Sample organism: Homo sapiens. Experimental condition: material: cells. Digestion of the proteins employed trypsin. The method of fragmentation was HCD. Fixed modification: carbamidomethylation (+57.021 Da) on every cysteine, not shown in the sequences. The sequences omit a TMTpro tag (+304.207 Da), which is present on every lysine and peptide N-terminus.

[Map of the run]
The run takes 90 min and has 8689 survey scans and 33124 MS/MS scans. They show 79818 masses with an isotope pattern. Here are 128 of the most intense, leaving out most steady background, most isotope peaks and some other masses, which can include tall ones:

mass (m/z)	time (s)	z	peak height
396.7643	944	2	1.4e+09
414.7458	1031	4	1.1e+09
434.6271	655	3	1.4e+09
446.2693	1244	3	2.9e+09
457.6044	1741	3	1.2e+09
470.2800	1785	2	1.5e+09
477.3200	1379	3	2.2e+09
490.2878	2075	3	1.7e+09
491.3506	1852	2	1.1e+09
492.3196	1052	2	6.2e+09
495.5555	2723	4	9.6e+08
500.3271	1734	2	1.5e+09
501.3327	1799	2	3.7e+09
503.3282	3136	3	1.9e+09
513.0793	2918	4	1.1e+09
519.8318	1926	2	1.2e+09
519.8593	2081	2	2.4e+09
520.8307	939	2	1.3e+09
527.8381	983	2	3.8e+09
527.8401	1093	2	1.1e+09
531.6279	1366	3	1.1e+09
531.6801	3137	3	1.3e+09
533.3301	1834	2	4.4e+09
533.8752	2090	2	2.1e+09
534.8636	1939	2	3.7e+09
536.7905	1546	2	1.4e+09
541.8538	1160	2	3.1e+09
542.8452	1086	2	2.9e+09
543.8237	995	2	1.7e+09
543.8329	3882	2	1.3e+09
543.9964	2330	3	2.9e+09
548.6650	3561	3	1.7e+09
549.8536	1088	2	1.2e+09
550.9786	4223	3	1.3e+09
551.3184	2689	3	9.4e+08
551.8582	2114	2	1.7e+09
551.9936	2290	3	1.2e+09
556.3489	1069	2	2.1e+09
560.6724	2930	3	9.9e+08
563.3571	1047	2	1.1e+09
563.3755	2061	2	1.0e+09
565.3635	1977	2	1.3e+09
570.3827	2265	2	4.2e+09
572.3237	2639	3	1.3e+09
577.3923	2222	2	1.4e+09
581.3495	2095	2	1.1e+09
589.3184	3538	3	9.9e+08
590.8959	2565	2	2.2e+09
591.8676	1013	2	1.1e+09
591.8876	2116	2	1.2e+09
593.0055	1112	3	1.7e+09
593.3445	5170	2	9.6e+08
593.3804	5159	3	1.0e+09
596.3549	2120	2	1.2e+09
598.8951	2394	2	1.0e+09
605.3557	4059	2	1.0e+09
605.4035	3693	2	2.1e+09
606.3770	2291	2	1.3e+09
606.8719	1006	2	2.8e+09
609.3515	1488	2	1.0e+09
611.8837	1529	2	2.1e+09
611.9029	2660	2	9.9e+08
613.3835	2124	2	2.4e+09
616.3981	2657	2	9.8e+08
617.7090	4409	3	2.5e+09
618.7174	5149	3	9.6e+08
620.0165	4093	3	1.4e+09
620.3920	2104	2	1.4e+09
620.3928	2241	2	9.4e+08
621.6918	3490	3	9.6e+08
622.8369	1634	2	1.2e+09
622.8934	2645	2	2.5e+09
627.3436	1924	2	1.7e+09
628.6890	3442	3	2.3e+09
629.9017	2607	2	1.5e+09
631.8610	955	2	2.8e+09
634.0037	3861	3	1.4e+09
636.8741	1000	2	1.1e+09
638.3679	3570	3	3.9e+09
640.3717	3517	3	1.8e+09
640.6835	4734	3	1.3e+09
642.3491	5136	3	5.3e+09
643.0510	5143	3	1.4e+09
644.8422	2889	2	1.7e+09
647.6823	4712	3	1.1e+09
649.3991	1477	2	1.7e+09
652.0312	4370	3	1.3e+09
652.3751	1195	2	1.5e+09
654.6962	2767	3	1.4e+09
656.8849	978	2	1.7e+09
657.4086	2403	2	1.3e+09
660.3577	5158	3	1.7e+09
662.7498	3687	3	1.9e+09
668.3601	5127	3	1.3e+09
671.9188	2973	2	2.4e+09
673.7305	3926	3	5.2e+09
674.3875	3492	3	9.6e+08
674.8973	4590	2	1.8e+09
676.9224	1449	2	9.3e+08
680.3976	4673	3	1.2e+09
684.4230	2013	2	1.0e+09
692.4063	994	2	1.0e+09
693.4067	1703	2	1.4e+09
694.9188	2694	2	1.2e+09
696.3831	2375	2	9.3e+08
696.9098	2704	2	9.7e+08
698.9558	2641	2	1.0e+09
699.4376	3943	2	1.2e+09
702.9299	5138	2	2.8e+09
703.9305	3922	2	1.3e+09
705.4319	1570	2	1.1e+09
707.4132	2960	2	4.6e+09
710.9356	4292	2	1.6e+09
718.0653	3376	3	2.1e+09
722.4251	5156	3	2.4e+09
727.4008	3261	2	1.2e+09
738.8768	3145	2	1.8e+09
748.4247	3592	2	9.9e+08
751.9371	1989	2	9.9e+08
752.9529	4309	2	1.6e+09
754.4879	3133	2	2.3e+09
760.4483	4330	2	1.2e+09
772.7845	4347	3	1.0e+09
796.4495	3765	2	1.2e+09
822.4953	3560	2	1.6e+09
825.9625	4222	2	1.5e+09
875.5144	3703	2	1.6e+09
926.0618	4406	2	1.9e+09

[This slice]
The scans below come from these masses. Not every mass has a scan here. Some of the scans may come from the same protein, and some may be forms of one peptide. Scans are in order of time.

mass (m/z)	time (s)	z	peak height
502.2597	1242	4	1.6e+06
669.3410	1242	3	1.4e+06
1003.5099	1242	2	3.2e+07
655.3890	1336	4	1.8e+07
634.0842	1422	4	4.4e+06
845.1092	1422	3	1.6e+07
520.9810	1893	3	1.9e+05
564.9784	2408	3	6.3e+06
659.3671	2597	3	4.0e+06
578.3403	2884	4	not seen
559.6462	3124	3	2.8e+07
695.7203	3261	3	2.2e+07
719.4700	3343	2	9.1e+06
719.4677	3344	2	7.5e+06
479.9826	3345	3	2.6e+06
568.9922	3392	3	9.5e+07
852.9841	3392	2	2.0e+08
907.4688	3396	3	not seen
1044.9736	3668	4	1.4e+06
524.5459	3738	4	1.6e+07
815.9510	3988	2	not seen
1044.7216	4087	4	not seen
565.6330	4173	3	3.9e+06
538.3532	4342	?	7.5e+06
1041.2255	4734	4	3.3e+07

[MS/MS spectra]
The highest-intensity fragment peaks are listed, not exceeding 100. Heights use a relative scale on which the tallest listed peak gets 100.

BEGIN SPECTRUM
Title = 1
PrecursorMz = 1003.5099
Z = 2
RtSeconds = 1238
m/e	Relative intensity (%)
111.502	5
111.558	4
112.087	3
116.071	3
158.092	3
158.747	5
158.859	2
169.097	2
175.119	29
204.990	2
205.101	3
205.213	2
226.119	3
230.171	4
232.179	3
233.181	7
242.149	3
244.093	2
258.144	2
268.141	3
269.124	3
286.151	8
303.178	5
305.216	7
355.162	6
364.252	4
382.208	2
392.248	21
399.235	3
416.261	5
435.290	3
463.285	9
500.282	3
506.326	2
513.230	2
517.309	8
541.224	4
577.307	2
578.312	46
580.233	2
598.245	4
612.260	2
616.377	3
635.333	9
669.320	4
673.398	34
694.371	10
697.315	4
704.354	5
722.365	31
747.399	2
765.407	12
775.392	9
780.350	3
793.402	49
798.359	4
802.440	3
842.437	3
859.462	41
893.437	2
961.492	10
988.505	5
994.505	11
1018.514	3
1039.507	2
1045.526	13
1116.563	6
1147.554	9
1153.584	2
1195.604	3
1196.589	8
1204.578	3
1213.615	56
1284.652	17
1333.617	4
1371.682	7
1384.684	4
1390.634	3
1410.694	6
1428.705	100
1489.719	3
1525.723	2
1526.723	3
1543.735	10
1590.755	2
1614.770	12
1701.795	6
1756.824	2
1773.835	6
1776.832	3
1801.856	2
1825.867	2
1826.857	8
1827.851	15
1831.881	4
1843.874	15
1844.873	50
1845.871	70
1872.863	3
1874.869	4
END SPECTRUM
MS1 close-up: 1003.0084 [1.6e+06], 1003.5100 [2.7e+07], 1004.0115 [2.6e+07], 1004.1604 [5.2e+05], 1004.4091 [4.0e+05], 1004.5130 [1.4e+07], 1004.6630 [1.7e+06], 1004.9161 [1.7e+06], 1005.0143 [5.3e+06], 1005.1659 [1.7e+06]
Candidate peptides:
1. SADGSAPAGEGEGVTLQR	99%
Protein: Large neutral amino acids transporter small subunit 1 (SLC7A5, Q01650)
Interpreted peaks:
m/z 175.119: y1
m/z 303.178: y2
m/z 416.261: y3
m/z 517.309: y4
m/z 616.377: y5
m/z 673.398: y6
m/z 802.440: y7
m/z 859.462: y8
m/z 988.505: y9
m/z 1045.526: y10
m/z 1116.563: y11
m/z 1213.615: y12
m/z 1284.652: y13
m/z 1371.682: y14
m/z 1428.705: y15
m/z 1543.735: y16
m/z 1614.770: y17
m/z 392.248: b1
m/z 463.285: b2
m/z 578.312: b3
m/z 635.333: b4
m/z 722.365: b5
m/z 793.402: b6
m/z 961.492: b8
m/z 1018.514: b9
m/z 1147.554: b10
m/z 1204.578: b11
m/z 1333.617: b12
m/z 1390.634: b13
m/z 1489.719: b14
m/z 1590.755: b15
m/z 158.092: y1-NH3
m/z 286.151: y2-NH3
m/z 399.235: y3-NH3
m/z 500.282: y4-NH3
m/z 842.437: y8-NH3
m/z 1195.604: y12-H2O
m/z 1196.589: y12-NH3
m/z 1410.694: y15-H2O
m/z 1525.723: y16-H2O
m/z 704.354: b5-H2O
m/z 775.392: b6-H2O
m/z 364.252: a1
m/z 435.290: a2
m/z 694.371: a5
m/z 765.407: a6
m/z 994.505: p-H2O²⁺
m/z 169.097: int. AP
m/z 226.119: int. PAG
m/z 242.149: int. LQ
m/z 244.093: int. ADG
m/z 258.144: int. GVT
m/z 355.162: int. PAGE
m/z 541.224: int. PAGEGE
m/z 112.087: Imm-R-NH3
m/z 305.216: cleaved tag
m/z 1526.723: y16-H2O+i

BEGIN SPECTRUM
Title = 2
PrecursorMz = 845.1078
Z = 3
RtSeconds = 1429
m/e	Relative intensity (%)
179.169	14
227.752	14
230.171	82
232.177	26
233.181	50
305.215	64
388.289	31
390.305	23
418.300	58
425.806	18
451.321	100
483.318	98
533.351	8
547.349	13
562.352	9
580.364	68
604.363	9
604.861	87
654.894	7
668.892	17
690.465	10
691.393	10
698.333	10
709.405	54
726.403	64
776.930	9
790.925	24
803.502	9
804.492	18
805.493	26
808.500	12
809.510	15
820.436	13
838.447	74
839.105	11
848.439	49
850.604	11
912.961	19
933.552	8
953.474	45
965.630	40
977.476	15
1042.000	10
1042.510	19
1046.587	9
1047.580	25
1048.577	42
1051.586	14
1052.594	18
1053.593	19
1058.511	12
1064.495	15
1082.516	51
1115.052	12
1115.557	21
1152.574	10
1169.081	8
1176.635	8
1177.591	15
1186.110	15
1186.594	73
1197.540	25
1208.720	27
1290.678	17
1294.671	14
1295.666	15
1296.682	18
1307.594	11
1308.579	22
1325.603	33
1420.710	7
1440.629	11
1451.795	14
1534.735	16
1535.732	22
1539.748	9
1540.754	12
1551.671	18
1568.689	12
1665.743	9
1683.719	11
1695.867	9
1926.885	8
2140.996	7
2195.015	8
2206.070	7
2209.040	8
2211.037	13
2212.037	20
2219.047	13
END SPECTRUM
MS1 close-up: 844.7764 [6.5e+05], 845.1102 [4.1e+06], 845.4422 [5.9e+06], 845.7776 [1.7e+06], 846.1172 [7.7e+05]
Candidate peptides:
1. LKDQDQDEDEEEK	99%
Protein: General transcription factor IIF subunit 1 (GTF2F1, P35269)
Interpreted peaks:
m/z 451.321: y1
m/z 580.364: y2
m/z 709.405: y3
m/z 838.447: y4
m/z 953.474: y5
m/z 1082.516: y6
m/z 1197.540: y7
m/z 1325.603: y8
m/z 1440.629: y9
m/z 1568.689: y10
m/z 1683.719: y11
m/z 1058.511: y12²⁺
m/z 418.300: b1
m/z 850.604: b2
m/z 425.806: b2²⁺
m/z 965.630: b3
m/z 483.318: b3²⁺
m/z 547.349: b4²⁺
m/z 1208.720: b5
m/z 604.861: b5²⁺
m/z 668.892: b6²⁺
m/z 1451.795: b7
m/z 726.403: b7²⁺
m/z 790.925: b8²⁺
m/z 1695.867: b9
m/z 848.439: b9²⁺
m/z 912.961: b10²⁺
m/z 977.476: b11²⁺
m/z 1042.000: b12²⁺
m/z 562.352: y2-H2O
m/z 691.393: y3-H2O
m/z 820.436: y4-H2O
m/z 1064.495: y6-H2O
m/z 1307.594: y8-H2O
m/z 1308.579: y8-NH3
m/z 1551.671: y10-NH3
m/z 390.305: a1
m/z 839.105: p-H2O³⁺
m/z 305.215: cleaved tag
m/z 1042.510: b12²⁺+i

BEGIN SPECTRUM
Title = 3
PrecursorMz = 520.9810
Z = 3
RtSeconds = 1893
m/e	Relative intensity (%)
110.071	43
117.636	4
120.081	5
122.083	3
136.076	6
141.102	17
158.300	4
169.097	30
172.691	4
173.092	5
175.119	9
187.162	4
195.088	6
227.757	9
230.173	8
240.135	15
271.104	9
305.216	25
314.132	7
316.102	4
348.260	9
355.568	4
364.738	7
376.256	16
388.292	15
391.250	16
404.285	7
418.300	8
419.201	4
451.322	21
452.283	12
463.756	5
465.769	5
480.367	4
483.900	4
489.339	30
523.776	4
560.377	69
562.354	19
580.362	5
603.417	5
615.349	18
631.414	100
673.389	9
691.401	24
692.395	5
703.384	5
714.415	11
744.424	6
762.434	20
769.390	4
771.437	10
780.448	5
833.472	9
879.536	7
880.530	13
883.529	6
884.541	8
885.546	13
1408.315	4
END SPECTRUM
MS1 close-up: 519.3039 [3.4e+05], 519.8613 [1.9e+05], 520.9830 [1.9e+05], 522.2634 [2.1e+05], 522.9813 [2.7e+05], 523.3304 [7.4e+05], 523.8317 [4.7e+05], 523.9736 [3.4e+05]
Candidate peptides: unknown

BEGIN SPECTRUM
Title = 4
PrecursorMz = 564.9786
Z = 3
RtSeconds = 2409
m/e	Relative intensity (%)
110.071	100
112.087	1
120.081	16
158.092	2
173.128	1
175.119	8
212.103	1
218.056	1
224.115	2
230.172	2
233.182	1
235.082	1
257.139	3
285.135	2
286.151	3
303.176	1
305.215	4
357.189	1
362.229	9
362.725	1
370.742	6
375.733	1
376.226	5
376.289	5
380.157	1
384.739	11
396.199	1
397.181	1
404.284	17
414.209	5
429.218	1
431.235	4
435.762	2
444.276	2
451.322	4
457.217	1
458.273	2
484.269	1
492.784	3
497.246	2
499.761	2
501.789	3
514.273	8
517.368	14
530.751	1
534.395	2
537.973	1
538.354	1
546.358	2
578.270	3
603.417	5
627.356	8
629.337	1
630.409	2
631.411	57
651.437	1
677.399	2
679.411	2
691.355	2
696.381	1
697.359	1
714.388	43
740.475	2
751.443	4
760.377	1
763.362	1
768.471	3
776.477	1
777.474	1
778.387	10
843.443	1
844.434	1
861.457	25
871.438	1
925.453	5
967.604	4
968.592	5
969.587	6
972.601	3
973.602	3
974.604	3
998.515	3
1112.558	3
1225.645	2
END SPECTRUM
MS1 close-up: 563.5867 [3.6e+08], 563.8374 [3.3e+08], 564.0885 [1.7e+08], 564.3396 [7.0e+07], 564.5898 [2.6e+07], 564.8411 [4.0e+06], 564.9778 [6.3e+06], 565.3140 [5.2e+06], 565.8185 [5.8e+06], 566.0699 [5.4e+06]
Candidate peptides:
1. VLNHFSIM[+15.9949]QQR	99%
Protein: General transcription factor IIF subunit 1 (GTF2F1, P35269)
Interpreted peaks:
m/z 175.119: y1
m/z 303.176: y2
m/z 431.235: y3
m/z 578.270: y4
m/z 691.355: y5
m/z 778.387: y6
m/z 925.453: y7
m/z 404.284: b1
m/z 517.368: b2
m/z 631.411: b3
m/z 768.471: b4
m/z 384.739: b4²⁺
m/z 458.273: b5²⁺
m/z 501.789: b6²⁺
m/z 158.092: y1-NH3
m/z 286.151: y2-NH3
m/z 414.209: y3-NH3
m/z 514.273: y4-CH4SO
m/z 627.356: y5-CH4SO
m/z 714.388: y6-CH4SO
m/z 760.377: y6-H2O
m/z 861.457: y7-CH4SO
m/z 998.515: y8-CH4SO
m/z 1112.558: y9-CH4SO
m/z 1225.645: y10-CH4SO
m/z 751.443: b4-NH3
m/z 375.733: b4-H2O²⁺
m/z 376.226: b4-NH3²⁺
m/z 492.784: b6-H2O²⁺
m/z 376.289: a1
m/z 603.417: a3
m/z 740.475: a4
m/z 257.139: int. HF-CO
m/z 285.135: int. HF
m/z 110.071: Imm-H
m/z 112.087: Imm-R-NH3
m/z 120.081: Imm-F
m/z 305.215: cleaved tag

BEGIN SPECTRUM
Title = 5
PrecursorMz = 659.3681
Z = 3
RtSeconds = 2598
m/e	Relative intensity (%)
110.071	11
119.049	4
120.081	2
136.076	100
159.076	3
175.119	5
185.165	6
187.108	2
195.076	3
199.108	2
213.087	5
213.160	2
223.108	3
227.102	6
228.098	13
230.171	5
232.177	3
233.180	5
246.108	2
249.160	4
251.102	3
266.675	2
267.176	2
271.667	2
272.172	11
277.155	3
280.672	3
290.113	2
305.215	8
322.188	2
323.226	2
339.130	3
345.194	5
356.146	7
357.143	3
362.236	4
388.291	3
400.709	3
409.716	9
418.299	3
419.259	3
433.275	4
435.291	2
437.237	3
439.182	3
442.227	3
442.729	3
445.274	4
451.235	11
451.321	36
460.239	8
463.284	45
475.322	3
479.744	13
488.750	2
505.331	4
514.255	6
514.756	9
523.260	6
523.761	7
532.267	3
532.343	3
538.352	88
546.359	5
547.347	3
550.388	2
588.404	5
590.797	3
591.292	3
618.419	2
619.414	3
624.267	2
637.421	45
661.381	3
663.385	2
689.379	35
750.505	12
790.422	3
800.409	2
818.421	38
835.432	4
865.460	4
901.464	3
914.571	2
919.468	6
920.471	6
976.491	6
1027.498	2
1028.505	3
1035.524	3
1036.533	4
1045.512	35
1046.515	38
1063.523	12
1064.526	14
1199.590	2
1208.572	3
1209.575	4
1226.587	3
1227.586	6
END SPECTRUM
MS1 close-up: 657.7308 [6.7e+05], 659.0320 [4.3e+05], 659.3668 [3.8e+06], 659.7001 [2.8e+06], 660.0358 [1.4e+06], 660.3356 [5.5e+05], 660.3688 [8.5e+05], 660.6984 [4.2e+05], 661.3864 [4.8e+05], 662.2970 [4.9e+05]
Candidate peptides:
1. GTPEETGSYLVSK	99%
Protein: Mucosa-associated lymphoid tissue lymphoma translocation protein 1 (MALT1, Q9UDY8)
Interpreted peaks:
m/z 451.321: y1
m/z 538.352: y2
m/z 637.421: y3
m/z 750.505: y4
m/z 362.236: b1
m/z 463.284: b2
m/z 689.379: b4
m/z 818.421: b5
m/z 919.468: b6
m/z 976.491: b7
m/z 1063.523: b8
m/z 1226.587: b9
m/z 619.414: y3-H2O
m/z 445.274: b2-H2O
m/z 800.409: b5-H2O
m/z 901.464: b6-H2O
m/z 1045.512: b8-H2O
m/z 1208.572: b9-H2O
m/z 435.291: a2
m/z 532.343: a3
m/z 661.381: a4
m/z 790.422: a5
m/z 1035.524: a8
m/z 159.076: int. TG
m/z 185.165: int. LV-CO
m/z 187.108: int. VS
m/z 199.108: int. TP
m/z 213.160: int. LV
m/z 223.108: int. SY-CO
m/z 227.102: int. PE
m/z 228.098: int. TGS-H2O
m/z 246.108: int. TGS
m/z 249.160: int. YL-CO
m/z 251.102: int. SY
m/z 277.155: int. YL
m/z 356.146: int. PEE
m/z 136.076: Imm-Y
m/z 305.215: cleaved tag
m/z 920.471: b6+i
m/z 1036.533: a8+i
m/z 1046.515: b8-H2O+i
m/z 1064.526: b8+i
m/z 1209.575: b9-H2O+i

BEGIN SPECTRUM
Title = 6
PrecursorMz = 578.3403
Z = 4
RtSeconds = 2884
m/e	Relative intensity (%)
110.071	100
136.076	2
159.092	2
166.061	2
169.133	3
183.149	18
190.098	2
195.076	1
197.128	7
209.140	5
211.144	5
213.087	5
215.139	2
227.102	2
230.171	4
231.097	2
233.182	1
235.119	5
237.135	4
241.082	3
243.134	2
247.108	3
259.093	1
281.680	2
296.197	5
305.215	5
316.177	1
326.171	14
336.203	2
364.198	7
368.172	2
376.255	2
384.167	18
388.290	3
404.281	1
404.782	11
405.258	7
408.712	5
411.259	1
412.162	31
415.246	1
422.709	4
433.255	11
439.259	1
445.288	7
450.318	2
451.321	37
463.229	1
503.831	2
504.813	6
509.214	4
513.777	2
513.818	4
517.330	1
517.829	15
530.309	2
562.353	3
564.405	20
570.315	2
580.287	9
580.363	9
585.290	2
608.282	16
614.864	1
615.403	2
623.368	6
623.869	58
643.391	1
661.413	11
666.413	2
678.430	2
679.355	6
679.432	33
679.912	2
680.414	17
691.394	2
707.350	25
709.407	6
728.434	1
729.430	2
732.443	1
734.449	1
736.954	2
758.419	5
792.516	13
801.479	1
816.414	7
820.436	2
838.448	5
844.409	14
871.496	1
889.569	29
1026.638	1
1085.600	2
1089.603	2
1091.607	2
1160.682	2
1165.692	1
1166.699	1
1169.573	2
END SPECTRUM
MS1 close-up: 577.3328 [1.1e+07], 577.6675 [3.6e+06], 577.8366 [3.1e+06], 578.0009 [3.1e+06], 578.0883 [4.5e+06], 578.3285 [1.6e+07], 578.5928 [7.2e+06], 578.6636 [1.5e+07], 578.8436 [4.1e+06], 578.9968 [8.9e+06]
Candidate peptides:
1. AKPEPDILEEEK	99%
Protein: Transmembrane protein 192 (TMEM192, Q8IY95)
Interpreted peaks:
m/z 451.321: y1
m/z 580.363: y2
m/z 709.407: y3
m/z 838.448: y4
m/z 376.255: b1
m/z 404.782: b2²⁺
m/z 517.829: b4²⁺
m/z 623.869: b6²⁺
m/z 680.414: b7²⁺
m/z 736.954: b8²⁺
m/z 801.479: b9²⁺
m/z 562.353: y2-H2O
m/z 281.680: y2-H2O²⁺
m/z 691.394: y3-H2O
m/z 820.436: y4-H2O
m/z 614.864: b6-H2O²⁺
m/z 728.434: b8-NH3²⁺
m/z 326.171: int. PDI
m/z 439.259: int. PDIL
m/z 305.215: cleaved tag

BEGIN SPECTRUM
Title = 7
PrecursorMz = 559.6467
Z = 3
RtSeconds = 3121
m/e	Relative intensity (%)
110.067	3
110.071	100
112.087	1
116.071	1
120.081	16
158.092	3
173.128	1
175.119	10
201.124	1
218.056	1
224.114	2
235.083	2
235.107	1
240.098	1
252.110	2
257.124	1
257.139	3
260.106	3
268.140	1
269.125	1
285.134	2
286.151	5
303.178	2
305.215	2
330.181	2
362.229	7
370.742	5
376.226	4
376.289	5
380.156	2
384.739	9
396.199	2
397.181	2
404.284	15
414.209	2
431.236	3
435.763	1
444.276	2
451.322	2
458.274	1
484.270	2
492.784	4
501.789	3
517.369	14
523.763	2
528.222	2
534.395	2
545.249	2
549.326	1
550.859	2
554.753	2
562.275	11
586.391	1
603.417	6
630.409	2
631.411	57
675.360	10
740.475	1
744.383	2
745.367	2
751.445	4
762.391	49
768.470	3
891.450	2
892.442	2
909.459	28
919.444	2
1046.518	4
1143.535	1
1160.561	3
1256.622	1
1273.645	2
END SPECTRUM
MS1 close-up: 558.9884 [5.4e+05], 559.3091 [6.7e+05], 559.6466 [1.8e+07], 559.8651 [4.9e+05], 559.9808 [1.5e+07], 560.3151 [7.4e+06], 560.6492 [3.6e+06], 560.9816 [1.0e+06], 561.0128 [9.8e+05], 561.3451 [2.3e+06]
Relative to scan 4, this peptide measures about 16.00 Da lighter. The peaks in common include scan 4's b3, b4, b4²⁺, b5²⁺, b6²⁺, y1, y2 and y3. Shifted by that mass: that scan's y4 to 562.275, y5 to 675.360, y6 to 762.391, y7 to 909.459.
Candidate peptides:
1. VLNHFSIMQQR	99%
Protein: General transcription factor IIF subunit 1 (GTF2F1, P35269)
Interpreted peaks:
m/z 175.119: y1
m/z 303.178: y2
m/z 431.236: y3
m/z 562.275: y4
m/z 675.360: y5
m/z 762.391: y6
m/z 909.459: y7
m/z 1046.518: y8
m/z 523.763: y8²⁺
m/z 1160.561: y9
m/z 1273.645: y10
m/z 404.284: b1
m/z 517.369: b2
m/z 631.411: b3
m/z 768.470: b4
m/z 384.739: b4²⁺
m/z 458.274: b5²⁺
m/z 501.789: b6²⁺
m/z 158.092: y1-NH3
m/z 286.151: y2-NH3
m/z 414.209: y3-NH3
m/z 545.249: y4-NH3
m/z 744.383: y6-H2O
m/z 745.367: y6-NH3
m/z 891.450: y7-H2O
m/z 892.442: y7-NH3
m/z 1143.535: y9-NH3
m/z 1256.622: y10-NH3
m/z 751.445: b4-NH3
m/z 376.226: b4-NH3²⁺
m/z 492.784: b6-H2O²⁺
m/z 549.326: b7-H2O²⁺
m/z 376.289: a1
m/z 603.417: a3
m/z 740.475: a4
m/z 173.128: int. SI-CO
m/z 201.124: int. SI
m/z 224.114: int. NH-CO
m/z 235.107: int. FS
m/z 252.110: int. NH
m/z 257.124: int. QQ
m/z 257.139: int. HF-CO
m/z 260.106: int. MQ
m/z 285.134: int. HF
m/z 110.071: Imm-H
m/z 112.087: Imm-R-NH3
m/z 120.081: Imm-F
m/z 305.215: cleaved tag

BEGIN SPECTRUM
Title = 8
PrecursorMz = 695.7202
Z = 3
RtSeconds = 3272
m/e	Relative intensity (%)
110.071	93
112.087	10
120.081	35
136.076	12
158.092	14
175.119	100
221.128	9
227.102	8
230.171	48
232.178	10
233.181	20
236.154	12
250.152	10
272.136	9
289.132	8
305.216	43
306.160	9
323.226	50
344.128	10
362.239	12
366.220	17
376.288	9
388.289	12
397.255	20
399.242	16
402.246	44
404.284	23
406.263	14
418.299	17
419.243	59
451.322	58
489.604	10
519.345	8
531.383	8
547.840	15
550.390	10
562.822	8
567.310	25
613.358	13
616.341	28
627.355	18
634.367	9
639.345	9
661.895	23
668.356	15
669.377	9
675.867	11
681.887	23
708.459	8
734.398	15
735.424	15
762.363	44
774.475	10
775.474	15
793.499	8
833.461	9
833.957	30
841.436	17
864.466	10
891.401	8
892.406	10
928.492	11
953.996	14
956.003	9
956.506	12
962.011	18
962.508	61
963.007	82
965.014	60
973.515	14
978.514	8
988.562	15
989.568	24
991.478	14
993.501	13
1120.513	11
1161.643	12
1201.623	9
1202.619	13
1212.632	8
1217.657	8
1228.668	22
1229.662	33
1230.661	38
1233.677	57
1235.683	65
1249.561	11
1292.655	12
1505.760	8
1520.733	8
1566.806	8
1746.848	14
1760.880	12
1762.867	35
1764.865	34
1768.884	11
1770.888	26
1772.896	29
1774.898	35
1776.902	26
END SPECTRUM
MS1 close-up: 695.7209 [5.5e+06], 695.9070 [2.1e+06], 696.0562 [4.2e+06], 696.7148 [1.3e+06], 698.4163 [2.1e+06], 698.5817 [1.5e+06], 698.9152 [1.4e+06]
Candidate peptides:
1. TLTDEELADWKR	90%
Protein: Signal transducer and activator of transcription 3 (STAT3, P40763)
Interpreted peaks:
m/z 175.119: y1
m/z 793.499: y3
m/z 397.255: y3²⁺
m/z 675.867: y8²⁺
m/z 1566.806: y10
m/z 406.263: b1
m/z 519.345: b2
m/z 735.424: b4
m/z 864.466: b5
m/z 993.501: b6
m/z 1292.655: b9
m/z 158.092: y1-NH3
m/z 112.087: Imm-R-NH3
m/z 305.216: cleaved tag

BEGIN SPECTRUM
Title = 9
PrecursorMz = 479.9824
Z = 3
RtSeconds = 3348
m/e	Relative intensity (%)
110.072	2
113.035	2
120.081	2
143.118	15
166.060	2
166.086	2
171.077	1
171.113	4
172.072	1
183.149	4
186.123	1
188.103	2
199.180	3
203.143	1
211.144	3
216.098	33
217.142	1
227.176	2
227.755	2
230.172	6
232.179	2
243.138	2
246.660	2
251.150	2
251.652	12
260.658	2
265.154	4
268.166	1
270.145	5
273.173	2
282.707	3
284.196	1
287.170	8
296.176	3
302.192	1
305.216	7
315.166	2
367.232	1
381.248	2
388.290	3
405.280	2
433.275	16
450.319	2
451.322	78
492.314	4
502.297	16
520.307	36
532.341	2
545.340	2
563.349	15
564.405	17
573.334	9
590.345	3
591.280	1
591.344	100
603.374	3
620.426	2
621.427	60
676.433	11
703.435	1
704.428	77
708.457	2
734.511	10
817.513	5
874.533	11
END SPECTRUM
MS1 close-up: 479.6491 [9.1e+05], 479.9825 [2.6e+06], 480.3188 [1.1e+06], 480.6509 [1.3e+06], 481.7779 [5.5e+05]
Candidate peptides:
1. QSALLGLK	99%
Protein: Testis-expressed protein 10 (TEX10, Q9NXF1)
Interpreted peaks:
m/z 451.322: y1
m/z 564.405: y2
m/z 282.707: y2²⁺
m/z 621.427: y3
m/z 734.511: y4
m/z 433.275: b1
m/z 520.307: b2
m/z 591.344: b3
m/z 704.428: b4
m/z 817.513: b5
m/z 874.533: b6
m/z 502.297: b2-H2O
m/z 573.334: b3-H2O
m/z 405.280: a1
m/z 492.314: a2
m/z 563.349: a3
m/z 676.433: a4
m/z 143.118: int. LG-CO
m/z 171.113: int. LG
m/z 199.180: int. LL-CO
m/z 227.176: int. LL
m/z 284.196: int. LLG
m/z 305.216: cleaved tag

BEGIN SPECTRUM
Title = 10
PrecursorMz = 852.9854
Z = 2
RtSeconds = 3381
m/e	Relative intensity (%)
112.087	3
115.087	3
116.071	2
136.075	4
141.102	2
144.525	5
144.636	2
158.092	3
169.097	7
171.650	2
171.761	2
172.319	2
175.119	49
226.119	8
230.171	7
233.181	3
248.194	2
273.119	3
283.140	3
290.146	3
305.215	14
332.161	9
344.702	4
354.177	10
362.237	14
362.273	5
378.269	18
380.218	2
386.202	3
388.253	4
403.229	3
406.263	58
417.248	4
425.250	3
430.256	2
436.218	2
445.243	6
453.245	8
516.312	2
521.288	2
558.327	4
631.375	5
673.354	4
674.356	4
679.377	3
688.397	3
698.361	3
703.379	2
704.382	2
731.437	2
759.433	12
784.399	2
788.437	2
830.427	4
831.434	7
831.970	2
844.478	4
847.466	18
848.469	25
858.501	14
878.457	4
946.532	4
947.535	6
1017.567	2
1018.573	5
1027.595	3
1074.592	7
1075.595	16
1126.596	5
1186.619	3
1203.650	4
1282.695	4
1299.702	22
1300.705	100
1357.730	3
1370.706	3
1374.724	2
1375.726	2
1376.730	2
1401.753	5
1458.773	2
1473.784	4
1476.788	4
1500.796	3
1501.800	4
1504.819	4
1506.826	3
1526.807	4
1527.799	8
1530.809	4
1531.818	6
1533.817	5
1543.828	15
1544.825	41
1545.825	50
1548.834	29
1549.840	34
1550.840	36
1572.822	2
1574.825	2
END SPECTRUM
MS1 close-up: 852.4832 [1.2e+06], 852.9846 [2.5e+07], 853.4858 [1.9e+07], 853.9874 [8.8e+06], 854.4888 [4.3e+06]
Candidate peptides:
1. TPQGAVPAYLLDR	99%
Protein: Ribosome biogenesis protein NSA2 homolog (NSA2, O95478)
Interpreted peaks:
m/z 175.119: y1
m/z 290.146: y2
m/z 403.229: y3
m/z 516.312: y4
m/z 679.377: y5
m/z 847.466: y7
m/z 946.532: y8
m/z 1017.567: y9
m/z 1074.592: y10
m/z 1299.702: y12
m/z 406.263: b1
m/z 631.375: b3
m/z 688.397: b4
m/z 759.433: b5
m/z 858.501: b6
m/z 158.092: y1-NH3
m/z 273.119: y2-NH3
m/z 386.202: y3-NH3
m/z 830.427: y7-NH3
m/z 1282.695: y12-NH3
m/z 378.269: a1
m/z 731.437: a5
m/z 844.478: p-NH3²⁺
m/z 283.140: int. PQG
m/z 332.161: int. PAY
m/z 354.177: int. PQGA
m/z 445.243: int. PAYL
m/z 453.245: int. PQGAV
m/z 558.327: int. PAYLL
m/z 673.354: int. PAYLLD
m/z 112.087: Imm-R-NH3
m/z 136.075: Imm-Y
m/z 305.215: cleaved tag

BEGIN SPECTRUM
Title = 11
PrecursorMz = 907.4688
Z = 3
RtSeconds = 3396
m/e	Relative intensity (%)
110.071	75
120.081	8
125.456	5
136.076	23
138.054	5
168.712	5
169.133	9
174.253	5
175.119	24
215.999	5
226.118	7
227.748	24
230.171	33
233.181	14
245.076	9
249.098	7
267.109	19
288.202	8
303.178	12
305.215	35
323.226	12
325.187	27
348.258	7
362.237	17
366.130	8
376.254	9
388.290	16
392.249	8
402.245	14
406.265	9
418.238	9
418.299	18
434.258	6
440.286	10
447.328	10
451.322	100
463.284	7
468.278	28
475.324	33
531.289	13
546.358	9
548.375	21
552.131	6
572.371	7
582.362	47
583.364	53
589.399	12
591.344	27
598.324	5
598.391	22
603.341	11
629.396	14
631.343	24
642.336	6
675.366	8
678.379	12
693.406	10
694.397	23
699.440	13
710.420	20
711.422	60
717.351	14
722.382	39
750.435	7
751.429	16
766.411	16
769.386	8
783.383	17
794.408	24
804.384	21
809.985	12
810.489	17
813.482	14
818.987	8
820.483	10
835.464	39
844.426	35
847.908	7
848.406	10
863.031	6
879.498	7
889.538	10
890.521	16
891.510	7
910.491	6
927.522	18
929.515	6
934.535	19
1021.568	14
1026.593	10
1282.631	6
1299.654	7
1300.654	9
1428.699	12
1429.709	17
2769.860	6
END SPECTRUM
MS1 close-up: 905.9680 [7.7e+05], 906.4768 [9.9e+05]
Candidate peptides:
1. ASQMIVSYDEHEVNNTFK	99%
Protein: Rap1 GTPase-activating protein 2 (RAP1GAP2, Q684P5)
Interpreted peaks:
m/z 451.322: y1
m/z 598.391: y2
m/z 699.440: y3
m/z 813.482: y4
m/z 927.522: y5
m/z 1026.593: y6
m/z 376.254: b1
m/z 463.284: b2
m/z 591.344: b3
m/z 722.382: b4
m/z 835.464: b5
m/z 934.535: b6
m/z 1021.568: b7
m/z 1299.654: b9
m/z 1428.699: b10
m/z 783.383: b11²⁺
m/z 847.908: b12²⁺
m/z 910.491: y5-NH3
m/z 1282.631: b9-NH3
m/z 348.258: a1
m/z 366.130: int. SYD
m/z 110.071: Imm-H
m/z 120.081: Imm-F
m/z 136.076: Imm-Y
m/z 305.215: cleaved tag
m/z 848.406: b12²⁺+i
m/z 1300.654: b9+i
m/z 1429.709: b10+i

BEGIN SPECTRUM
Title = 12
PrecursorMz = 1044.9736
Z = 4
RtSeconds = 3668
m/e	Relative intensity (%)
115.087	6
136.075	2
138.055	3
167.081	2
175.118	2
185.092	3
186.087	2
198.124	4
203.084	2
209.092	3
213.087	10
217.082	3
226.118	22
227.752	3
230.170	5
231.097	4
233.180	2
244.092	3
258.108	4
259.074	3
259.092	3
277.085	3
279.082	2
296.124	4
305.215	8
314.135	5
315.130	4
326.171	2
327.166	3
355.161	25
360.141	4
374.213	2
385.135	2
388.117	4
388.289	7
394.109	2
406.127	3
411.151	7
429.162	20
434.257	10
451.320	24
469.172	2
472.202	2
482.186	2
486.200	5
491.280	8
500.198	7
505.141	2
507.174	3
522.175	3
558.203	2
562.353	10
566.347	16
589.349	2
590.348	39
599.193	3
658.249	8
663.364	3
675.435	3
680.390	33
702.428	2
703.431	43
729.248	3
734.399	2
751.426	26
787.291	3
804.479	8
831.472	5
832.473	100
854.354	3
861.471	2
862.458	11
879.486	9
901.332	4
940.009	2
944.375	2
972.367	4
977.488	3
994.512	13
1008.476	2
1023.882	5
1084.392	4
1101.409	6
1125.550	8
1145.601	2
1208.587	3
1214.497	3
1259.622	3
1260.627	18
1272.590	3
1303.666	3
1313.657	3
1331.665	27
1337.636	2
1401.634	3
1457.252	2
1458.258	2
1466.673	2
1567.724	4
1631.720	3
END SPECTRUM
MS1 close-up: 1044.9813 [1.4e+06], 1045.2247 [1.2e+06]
Candidate peptides:
1. EGVIEPDTDAPQEMGDENAEITEEM[+15.9949]MDQANDK at M+1	75%
2. EGVIEPDTDAPQEMGDEN[+0.9840]AEITEEM[+15.9949]MDQANDK	20%
A deamidated peptide is hard to tell from a heavier isotope of the unmodified one.
Protein: Hsc70-interacting protein (ST13, P50502)
Interpreted peaks, assuming the first:
m/z 451.320: y1
m/z 566.347: y2
m/z 680.390: y3
m/z 751.426: y4
m/z 879.486: y5
m/z 994.512: y6
m/z 1125.550: y7
m/z 1272.590: y8
m/z 1401.634: y9
m/z 1631.720: y11
m/z 434.257: b1
m/z 491.280: b2
m/z 590.348: b3
m/z 703.431: b4
m/z 832.473: b5
m/z 1145.601: b8
m/z 1260.627: b9
m/z 1331.665: b10
m/z 663.364: y3-NH3
m/z 734.399: y4-NH3
m/z 861.471: y5-H2O
m/z 862.458: y5-NH3
m/z 977.488: y6-NH3
m/z 1208.587: y8-CH4SO
m/z 1337.636: y9-CH4SO
m/z 1466.673: y10-CH4SO
m/z 1567.724: y11-CH4SO
m/z 1313.657: b10-H2O
m/z 562.353: a3
m/z 675.435: a4
m/z 804.479: a5
m/z 1303.666: a10
m/z 185.092: int. PD-CO
m/z 186.087: int. NA
m/z 198.124: int. PQ-CO
m/z 213.087: int. PD
m/z 217.082: int. DT
m/z 226.118: int. PQ
m/z 231.097: int. TE
m/z 244.092: int. EN
m/z 258.108: int. QE
m/z 259.074: int. EM[+15.9949]-H2O
m/z 259.092: int. EE
m/z 277.085: int. EM[+15.9949]
m/z 279.082: int. M[+15.9949]M
m/z 296.124: int. PDT-H2O
m/z 314.135: int. PDT
m/z 315.130: int. ENA
m/z 355.161: int. PQE
m/z 360.141: int. TEE
m/z 388.117: int. EEM[+15.9949]-H2O
m/z 394.109: int. M[+15.9949]MD
m/z 406.127: int. EEM[+15.9949]
m/z 429.162: int. PDTD
m/z 486.200: int. PQEM
m/z 500.198: int. PDTDA
m/z 507.174: int. TEEM[+15.9949]
m/z 658.249: int. PQEMGD
m/z 305.215: cleaved tag

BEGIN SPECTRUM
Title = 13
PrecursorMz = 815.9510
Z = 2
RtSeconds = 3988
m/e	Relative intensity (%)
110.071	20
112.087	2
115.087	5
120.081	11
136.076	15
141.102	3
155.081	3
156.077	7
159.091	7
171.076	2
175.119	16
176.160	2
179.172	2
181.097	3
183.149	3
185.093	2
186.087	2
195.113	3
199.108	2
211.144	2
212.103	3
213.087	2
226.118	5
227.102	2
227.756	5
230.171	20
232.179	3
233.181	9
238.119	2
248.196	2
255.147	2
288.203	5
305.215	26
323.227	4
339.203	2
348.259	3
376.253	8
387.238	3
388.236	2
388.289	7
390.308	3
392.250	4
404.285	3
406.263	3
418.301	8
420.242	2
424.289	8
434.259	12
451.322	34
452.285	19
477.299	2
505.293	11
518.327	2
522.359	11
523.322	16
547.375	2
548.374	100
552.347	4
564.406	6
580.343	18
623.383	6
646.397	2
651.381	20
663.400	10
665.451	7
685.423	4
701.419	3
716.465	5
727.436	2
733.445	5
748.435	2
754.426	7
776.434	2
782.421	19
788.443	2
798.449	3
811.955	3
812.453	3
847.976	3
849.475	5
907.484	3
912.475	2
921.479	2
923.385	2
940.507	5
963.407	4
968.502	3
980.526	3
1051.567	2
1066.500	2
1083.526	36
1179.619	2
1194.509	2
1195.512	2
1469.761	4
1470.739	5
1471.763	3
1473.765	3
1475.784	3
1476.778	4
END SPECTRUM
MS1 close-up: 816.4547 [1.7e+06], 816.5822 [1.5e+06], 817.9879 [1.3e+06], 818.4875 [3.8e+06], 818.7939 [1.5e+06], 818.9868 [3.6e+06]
Candidate peptides:
1. FQAMWDPK	99%
Protein: WD repeat-containing protein 76 (WDR76, Q9H967)
Interpreted peaks:
m/z 451.322: y1
m/z 548.374: y2
m/z 663.400: y3
m/z 849.475: y4
m/z 980.526: y5
m/z 1051.567: y6
m/z 1179.619: y7
m/z 452.285: b1
m/z 580.343: b2
m/z 651.381: b3
m/z 782.421: b4
m/z 968.502: b5
m/z 1083.526: b6
m/z 1066.500: b6-NH3
m/z 424.289: a1
m/z 552.347: a2
m/z 623.383: a3
m/z 754.426: a4
m/z 940.507: a5
m/z 185.093: int. DP-CO
m/z 213.087: int. DP
m/z 120.081: Imm-F
m/z 159.091: Imm-W
m/z 305.215: cleaved tag

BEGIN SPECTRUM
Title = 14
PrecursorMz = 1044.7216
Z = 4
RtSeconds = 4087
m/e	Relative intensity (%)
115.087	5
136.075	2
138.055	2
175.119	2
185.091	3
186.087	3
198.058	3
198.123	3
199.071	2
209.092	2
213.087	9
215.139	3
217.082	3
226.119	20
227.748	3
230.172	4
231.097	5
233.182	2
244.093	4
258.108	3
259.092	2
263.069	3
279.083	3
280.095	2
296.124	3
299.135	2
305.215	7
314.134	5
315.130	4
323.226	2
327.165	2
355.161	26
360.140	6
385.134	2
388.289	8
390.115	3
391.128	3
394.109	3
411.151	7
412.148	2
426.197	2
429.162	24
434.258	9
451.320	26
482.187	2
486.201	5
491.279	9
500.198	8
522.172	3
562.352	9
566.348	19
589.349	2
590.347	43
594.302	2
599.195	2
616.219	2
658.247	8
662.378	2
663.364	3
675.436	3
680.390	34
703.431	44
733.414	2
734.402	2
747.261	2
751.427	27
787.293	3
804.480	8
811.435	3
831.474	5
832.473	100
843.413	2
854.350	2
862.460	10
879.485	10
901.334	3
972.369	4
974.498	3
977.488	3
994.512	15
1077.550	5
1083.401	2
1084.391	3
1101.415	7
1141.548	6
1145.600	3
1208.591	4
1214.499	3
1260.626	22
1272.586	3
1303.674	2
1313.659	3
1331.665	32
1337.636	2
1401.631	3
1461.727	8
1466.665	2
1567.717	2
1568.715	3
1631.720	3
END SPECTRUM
Candidate peptides:
1. EGVIEPDTDAPQEMGDENAEITEEMM[+15.9949]DQANDK	95%
Protein: Hsc70-interacting protein (ST13, P50502)
Interpreted peaks:
m/z 451.320: y1
m/z 566.348: y2
m/z 680.390: y3
m/z 751.427: y4
m/z 879.485: y5
m/z 994.512: y6
m/z 1141.548: y7
m/z 1272.586: y8
m/z 1401.631: y9
m/z 1631.720: y11
m/z 434.258: b1
m/z 491.279: b2
m/z 590.347: b3
m/z 703.431: b4
m/z 832.473: b5
m/z 1145.600: b8
m/z 1260.626: b9
m/z 1331.665: b10
m/z 662.378: y3-H2O
m/z 663.364: y3-NH3
m/z 733.414: y4-H2O
m/z 734.402: y4-NH3
m/z 862.460: y5-NH3
m/z 977.488: y6-NH3
m/z 1077.550: y7-CH4SO
m/z 1208.591: y8-CH4SO
m/z 1337.636: y9-CH4SO
m/z 1567.717: y11-CH4SO
m/z 1313.659: b10-H2O
m/z 562.352: a3
m/z 675.436: a4
m/z 804.480: a5
m/z 1303.674: a10
m/z 185.091: int. PD-CO
m/z 186.087: int. NA
m/z 198.123: int. PQ-CO
m/z 199.071: int. DT-H2O
m/z 213.087: int. PD
m/z 215.139: int. IT
m/z 217.082: int. DT
m/z 226.119: int. PQ
m/z 231.097: int. TE
m/z 244.093: int. EN
m/z 258.108: int. QE
m/z 259.092: int. EE
m/z 263.069: int. M[+15.9949]D
m/z 279.083: int. MM[+15.9949]
m/z 296.124: int. PDT-H2O
m/z 314.134: int. PDT
m/z 315.130: int. ENA
m/z 355.161: int. PQE
m/z 360.140: int. TEE
m/z 391.128: int. M[+15.9949]DQ
m/z 394.109: int. MM[+15.9949]D
m/z 426.197: int. APQE
m/z 429.162: int. PDTD
m/z 486.201: int. PQEM
m/z 500.198: int. PDTDA
m/z 522.172: int. MM[+15.9949]DQ
m/z 658.247: int. PQEMGD
m/z 305.215: cleaved tag
m/z 1568.715: y11-CH4SO+i

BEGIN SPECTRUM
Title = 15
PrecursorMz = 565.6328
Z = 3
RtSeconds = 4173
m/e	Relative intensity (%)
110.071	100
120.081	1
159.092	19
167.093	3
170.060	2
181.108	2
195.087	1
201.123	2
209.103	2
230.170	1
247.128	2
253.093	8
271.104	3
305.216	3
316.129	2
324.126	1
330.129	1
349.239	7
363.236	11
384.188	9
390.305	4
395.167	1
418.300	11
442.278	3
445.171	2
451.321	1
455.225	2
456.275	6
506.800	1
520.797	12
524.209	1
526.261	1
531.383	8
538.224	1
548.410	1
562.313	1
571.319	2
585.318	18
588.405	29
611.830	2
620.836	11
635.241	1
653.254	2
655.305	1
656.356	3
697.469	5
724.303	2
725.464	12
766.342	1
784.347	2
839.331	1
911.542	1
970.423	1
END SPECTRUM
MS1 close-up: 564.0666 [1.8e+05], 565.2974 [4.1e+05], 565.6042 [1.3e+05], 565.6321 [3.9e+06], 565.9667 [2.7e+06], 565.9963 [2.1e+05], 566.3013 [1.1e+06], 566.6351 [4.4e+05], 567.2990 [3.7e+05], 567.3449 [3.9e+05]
Candidate peptides:
1. LLGHWEEAAHDL	99%
Protein: Hsc70-interacting protein (ST13, P50502) (or a close relative)
Interpreted peaks:
m/z 247.128: y2
m/z 384.188: y3
m/z 455.225: y4
m/z 526.261: y5
m/z 655.305: y6
m/z 784.347: y7
m/z 970.423: y8
m/z 418.300: b1
m/z 531.383: b2
m/z 588.405: b3
m/z 725.464: b4
m/z 363.236: b4²⁺
m/z 911.542: b5
m/z 456.275: b5²⁺
m/z 520.797: b6²⁺
m/z 585.318: b7²⁺
m/z 620.836: b8²⁺
m/z 656.356: b9²⁺
m/z 766.342: y7-H2O
m/z 611.830: b8-H2O²⁺
m/z 390.305: a1
m/z 697.469: a4
m/z 167.093: int. GH-CO
m/z 181.108: int. AH-CO
m/z 195.087: int. GH
m/z 209.103: int. AH
m/z 253.093: int. HD
m/z 316.129: int. WE
m/z 330.129: int. EEA
m/z 395.167: int. AAHD
m/z 445.171: int. WEE
m/z 110.071: Imm-H
m/z 159.092: Imm-W
m/z 305.216: cleaved tag

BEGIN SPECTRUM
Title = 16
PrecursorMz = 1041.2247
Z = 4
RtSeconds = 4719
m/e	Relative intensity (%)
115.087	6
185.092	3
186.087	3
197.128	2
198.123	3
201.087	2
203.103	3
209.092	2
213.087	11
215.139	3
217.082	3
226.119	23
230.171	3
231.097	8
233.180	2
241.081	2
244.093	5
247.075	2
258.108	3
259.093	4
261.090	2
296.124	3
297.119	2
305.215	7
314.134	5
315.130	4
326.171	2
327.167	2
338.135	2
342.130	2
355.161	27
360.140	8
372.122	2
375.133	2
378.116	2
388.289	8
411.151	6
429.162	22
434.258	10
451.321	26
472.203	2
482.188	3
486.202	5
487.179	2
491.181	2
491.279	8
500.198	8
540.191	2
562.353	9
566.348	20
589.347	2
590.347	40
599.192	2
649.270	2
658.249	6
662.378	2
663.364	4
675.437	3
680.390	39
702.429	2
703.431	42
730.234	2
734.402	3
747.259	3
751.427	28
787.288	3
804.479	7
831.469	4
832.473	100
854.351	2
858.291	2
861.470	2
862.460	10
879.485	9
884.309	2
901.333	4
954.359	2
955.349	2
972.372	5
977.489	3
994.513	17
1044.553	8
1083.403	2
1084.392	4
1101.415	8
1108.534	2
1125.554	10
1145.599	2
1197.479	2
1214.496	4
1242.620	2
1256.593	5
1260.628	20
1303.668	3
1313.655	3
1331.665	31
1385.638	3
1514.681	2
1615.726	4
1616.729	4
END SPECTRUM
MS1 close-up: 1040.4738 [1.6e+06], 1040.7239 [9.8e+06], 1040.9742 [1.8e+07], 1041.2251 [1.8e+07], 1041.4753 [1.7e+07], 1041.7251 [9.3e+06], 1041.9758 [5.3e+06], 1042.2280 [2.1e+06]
Candidate peptides:
1. EGVIEPDTDAPQEMGDENAEITEEMMDQANDK at M+2	50%
2. EGVIEPDTDAPQEMGDEN[+0.9840]AEITEEMMDQANDK at M+1	40%
3. EGVIEPDTDAPQ[+0.9840]EMGDENAEITEEMMDQANDK at M+1	10%
A deamidated peptide is hard to tell from a heavier isotope of the unmodified one.
Protein: Hsc70-interacting protein (ST13, P50502)
Interpreted peaks, assuming the first:
m/z 451.321: y1
m/z 566.348: y2
m/z 680.390: y3
m/z 751.427: y4
m/z 879.485: y5
m/z 994.513: y6
m/z 1125.554: y7
m/z 1256.593: y8
m/z 1385.638: y9
m/z 1514.681: y10
m/z 1615.726: y11
m/z 434.258: b1
m/z 491.279: b2
m/z 590.347: b3
m/z 703.431: b4
m/z 832.473: b5
m/z 1044.553: b7
m/z 1145.599: b8
m/z 1260.628: b9
m/z 1331.665: b10
m/z 662.378: y3-H2O
m/z 663.364: y3-NH3
m/z 734.402: y4-NH3
m/z 861.470: y5-H2O
m/z 862.460: y5-NH3
m/z 977.489: y6-NH3
m/z 1108.534: y7-NH3
m/z 1242.620: b9-H2O
m/z 1313.655: b10-H2O
m/z 562.353: a3
m/z 675.437: a4
m/z 804.479: a5
m/z 1303.668: a10
m/z 185.092: int. PD-CO
m/z 186.087: int. NA
m/z 197.128: int. IT-H2O
m/z 198.123: int. PQ-CO
m/z 201.087: int. AE
m/z 203.103: int. TE-CO
m/z 213.087: int. PD
m/z 215.139: int. IT
m/z 217.082: int. DT
m/z 226.119: int. PQ
m/z 231.097: int. TE
m/z 241.081: int. EE-H2O
m/z 244.093: int. EN
m/z 247.075: int. MD
m/z 258.108: int. QE
m/z 259.093: int. EE
m/z 261.090: int. EM
m/z 296.124: int. PDT-H2O
m/z 297.119: int. ENA-H2O
m/z 314.134: int. PDT
m/z 315.130: int. ENA
m/z 342.130: int. EPD
m/z 355.161: int. PQE
m/z 360.140: int. TEE
m/z 375.133: int. MDQ
m/z 378.116: int. MMD
m/z 429.162: int. PDTD
m/z 486.202: int. PQEM
m/z 491.181: int. TEEM
m/z 500.198: int. PDTDA
m/z 658.249: int. PQEMGD
m/z 305.215: cleaved tag
m/z 1616.729: y11+i

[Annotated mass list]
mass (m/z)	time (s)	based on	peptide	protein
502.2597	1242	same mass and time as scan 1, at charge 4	SADGSAPAGEGEGVTLQR	SLC7A5
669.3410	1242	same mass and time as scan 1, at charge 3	SADGSAPAGEGEGVTLQR	SLC7A5
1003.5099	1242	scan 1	SADGSAPAGEGEGVTLQR	SLC7A5
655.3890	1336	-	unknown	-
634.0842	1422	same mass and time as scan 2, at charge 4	LKDQDQDEDEEEK	GTF2F1
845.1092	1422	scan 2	LKDQDQDEDEEEK	GTF2F1
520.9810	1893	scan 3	unknown	-
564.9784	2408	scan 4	VLNHFSIM[+15.9949]QQR	GTF2F1
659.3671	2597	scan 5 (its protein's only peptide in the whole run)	GTPEETGSYLVSK	MALT1 (rests on one peptide)
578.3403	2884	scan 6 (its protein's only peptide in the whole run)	AKPEPDILEEEK	TMEM192 (rests on one peptide)
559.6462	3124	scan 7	VLNHFSIMQQR	GTF2F1
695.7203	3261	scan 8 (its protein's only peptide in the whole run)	TLTDEELADWKR	STAT3 (rests on one peptide)
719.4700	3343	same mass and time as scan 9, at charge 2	QSALLGLK	TEX10
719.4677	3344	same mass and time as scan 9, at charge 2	QSALLGLK	TEX10
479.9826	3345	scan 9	QSALLGLK	TEX10
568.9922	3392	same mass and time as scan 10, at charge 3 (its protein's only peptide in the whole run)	TPQGAVPAYLLDR	NSA2 (rests on one peptide)
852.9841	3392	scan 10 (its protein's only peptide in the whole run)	TPQGAVPAYLLDR	NSA2 (rests on one peptide)
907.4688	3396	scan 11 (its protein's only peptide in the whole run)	ASQMIVSYDEHEVNNTFK	RAP1GAP2 (rests on one peptide)
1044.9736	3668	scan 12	EGVIEPDTDAPQEMGDENAEITEEM[+15.9949]MDQANDK at M+1 (uncertain)	ST13
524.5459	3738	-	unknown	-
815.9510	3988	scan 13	FQAMWDPK	WDR76
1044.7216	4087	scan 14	EGVIEPDTDAPQEMGDENAEITEEMM[+15.9949]DQANDK	ST13
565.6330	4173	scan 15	LLGHWEEAAHDL	ST13 (or a close relative)
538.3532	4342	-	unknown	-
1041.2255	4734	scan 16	EGVIEPDTDAPQEMGDENAEITEEMMDQANDK at M+2 (uncertain)	ST13

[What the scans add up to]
- Scans 2, 4 and 7: 2 peptides of General transcription factor IIF subunit 1 (GTF2F1, P35269). These scans cover residues 170-180 and 182-194 of its 517 residues.
- Scans 12, 14, 15 and 16: 2 peptides of Hsc70-interacting protein (ST13, P50502). These scans cover residues 86-117 and 194-205 of its 369 residues. 1 of the peptides could also come from a close relative.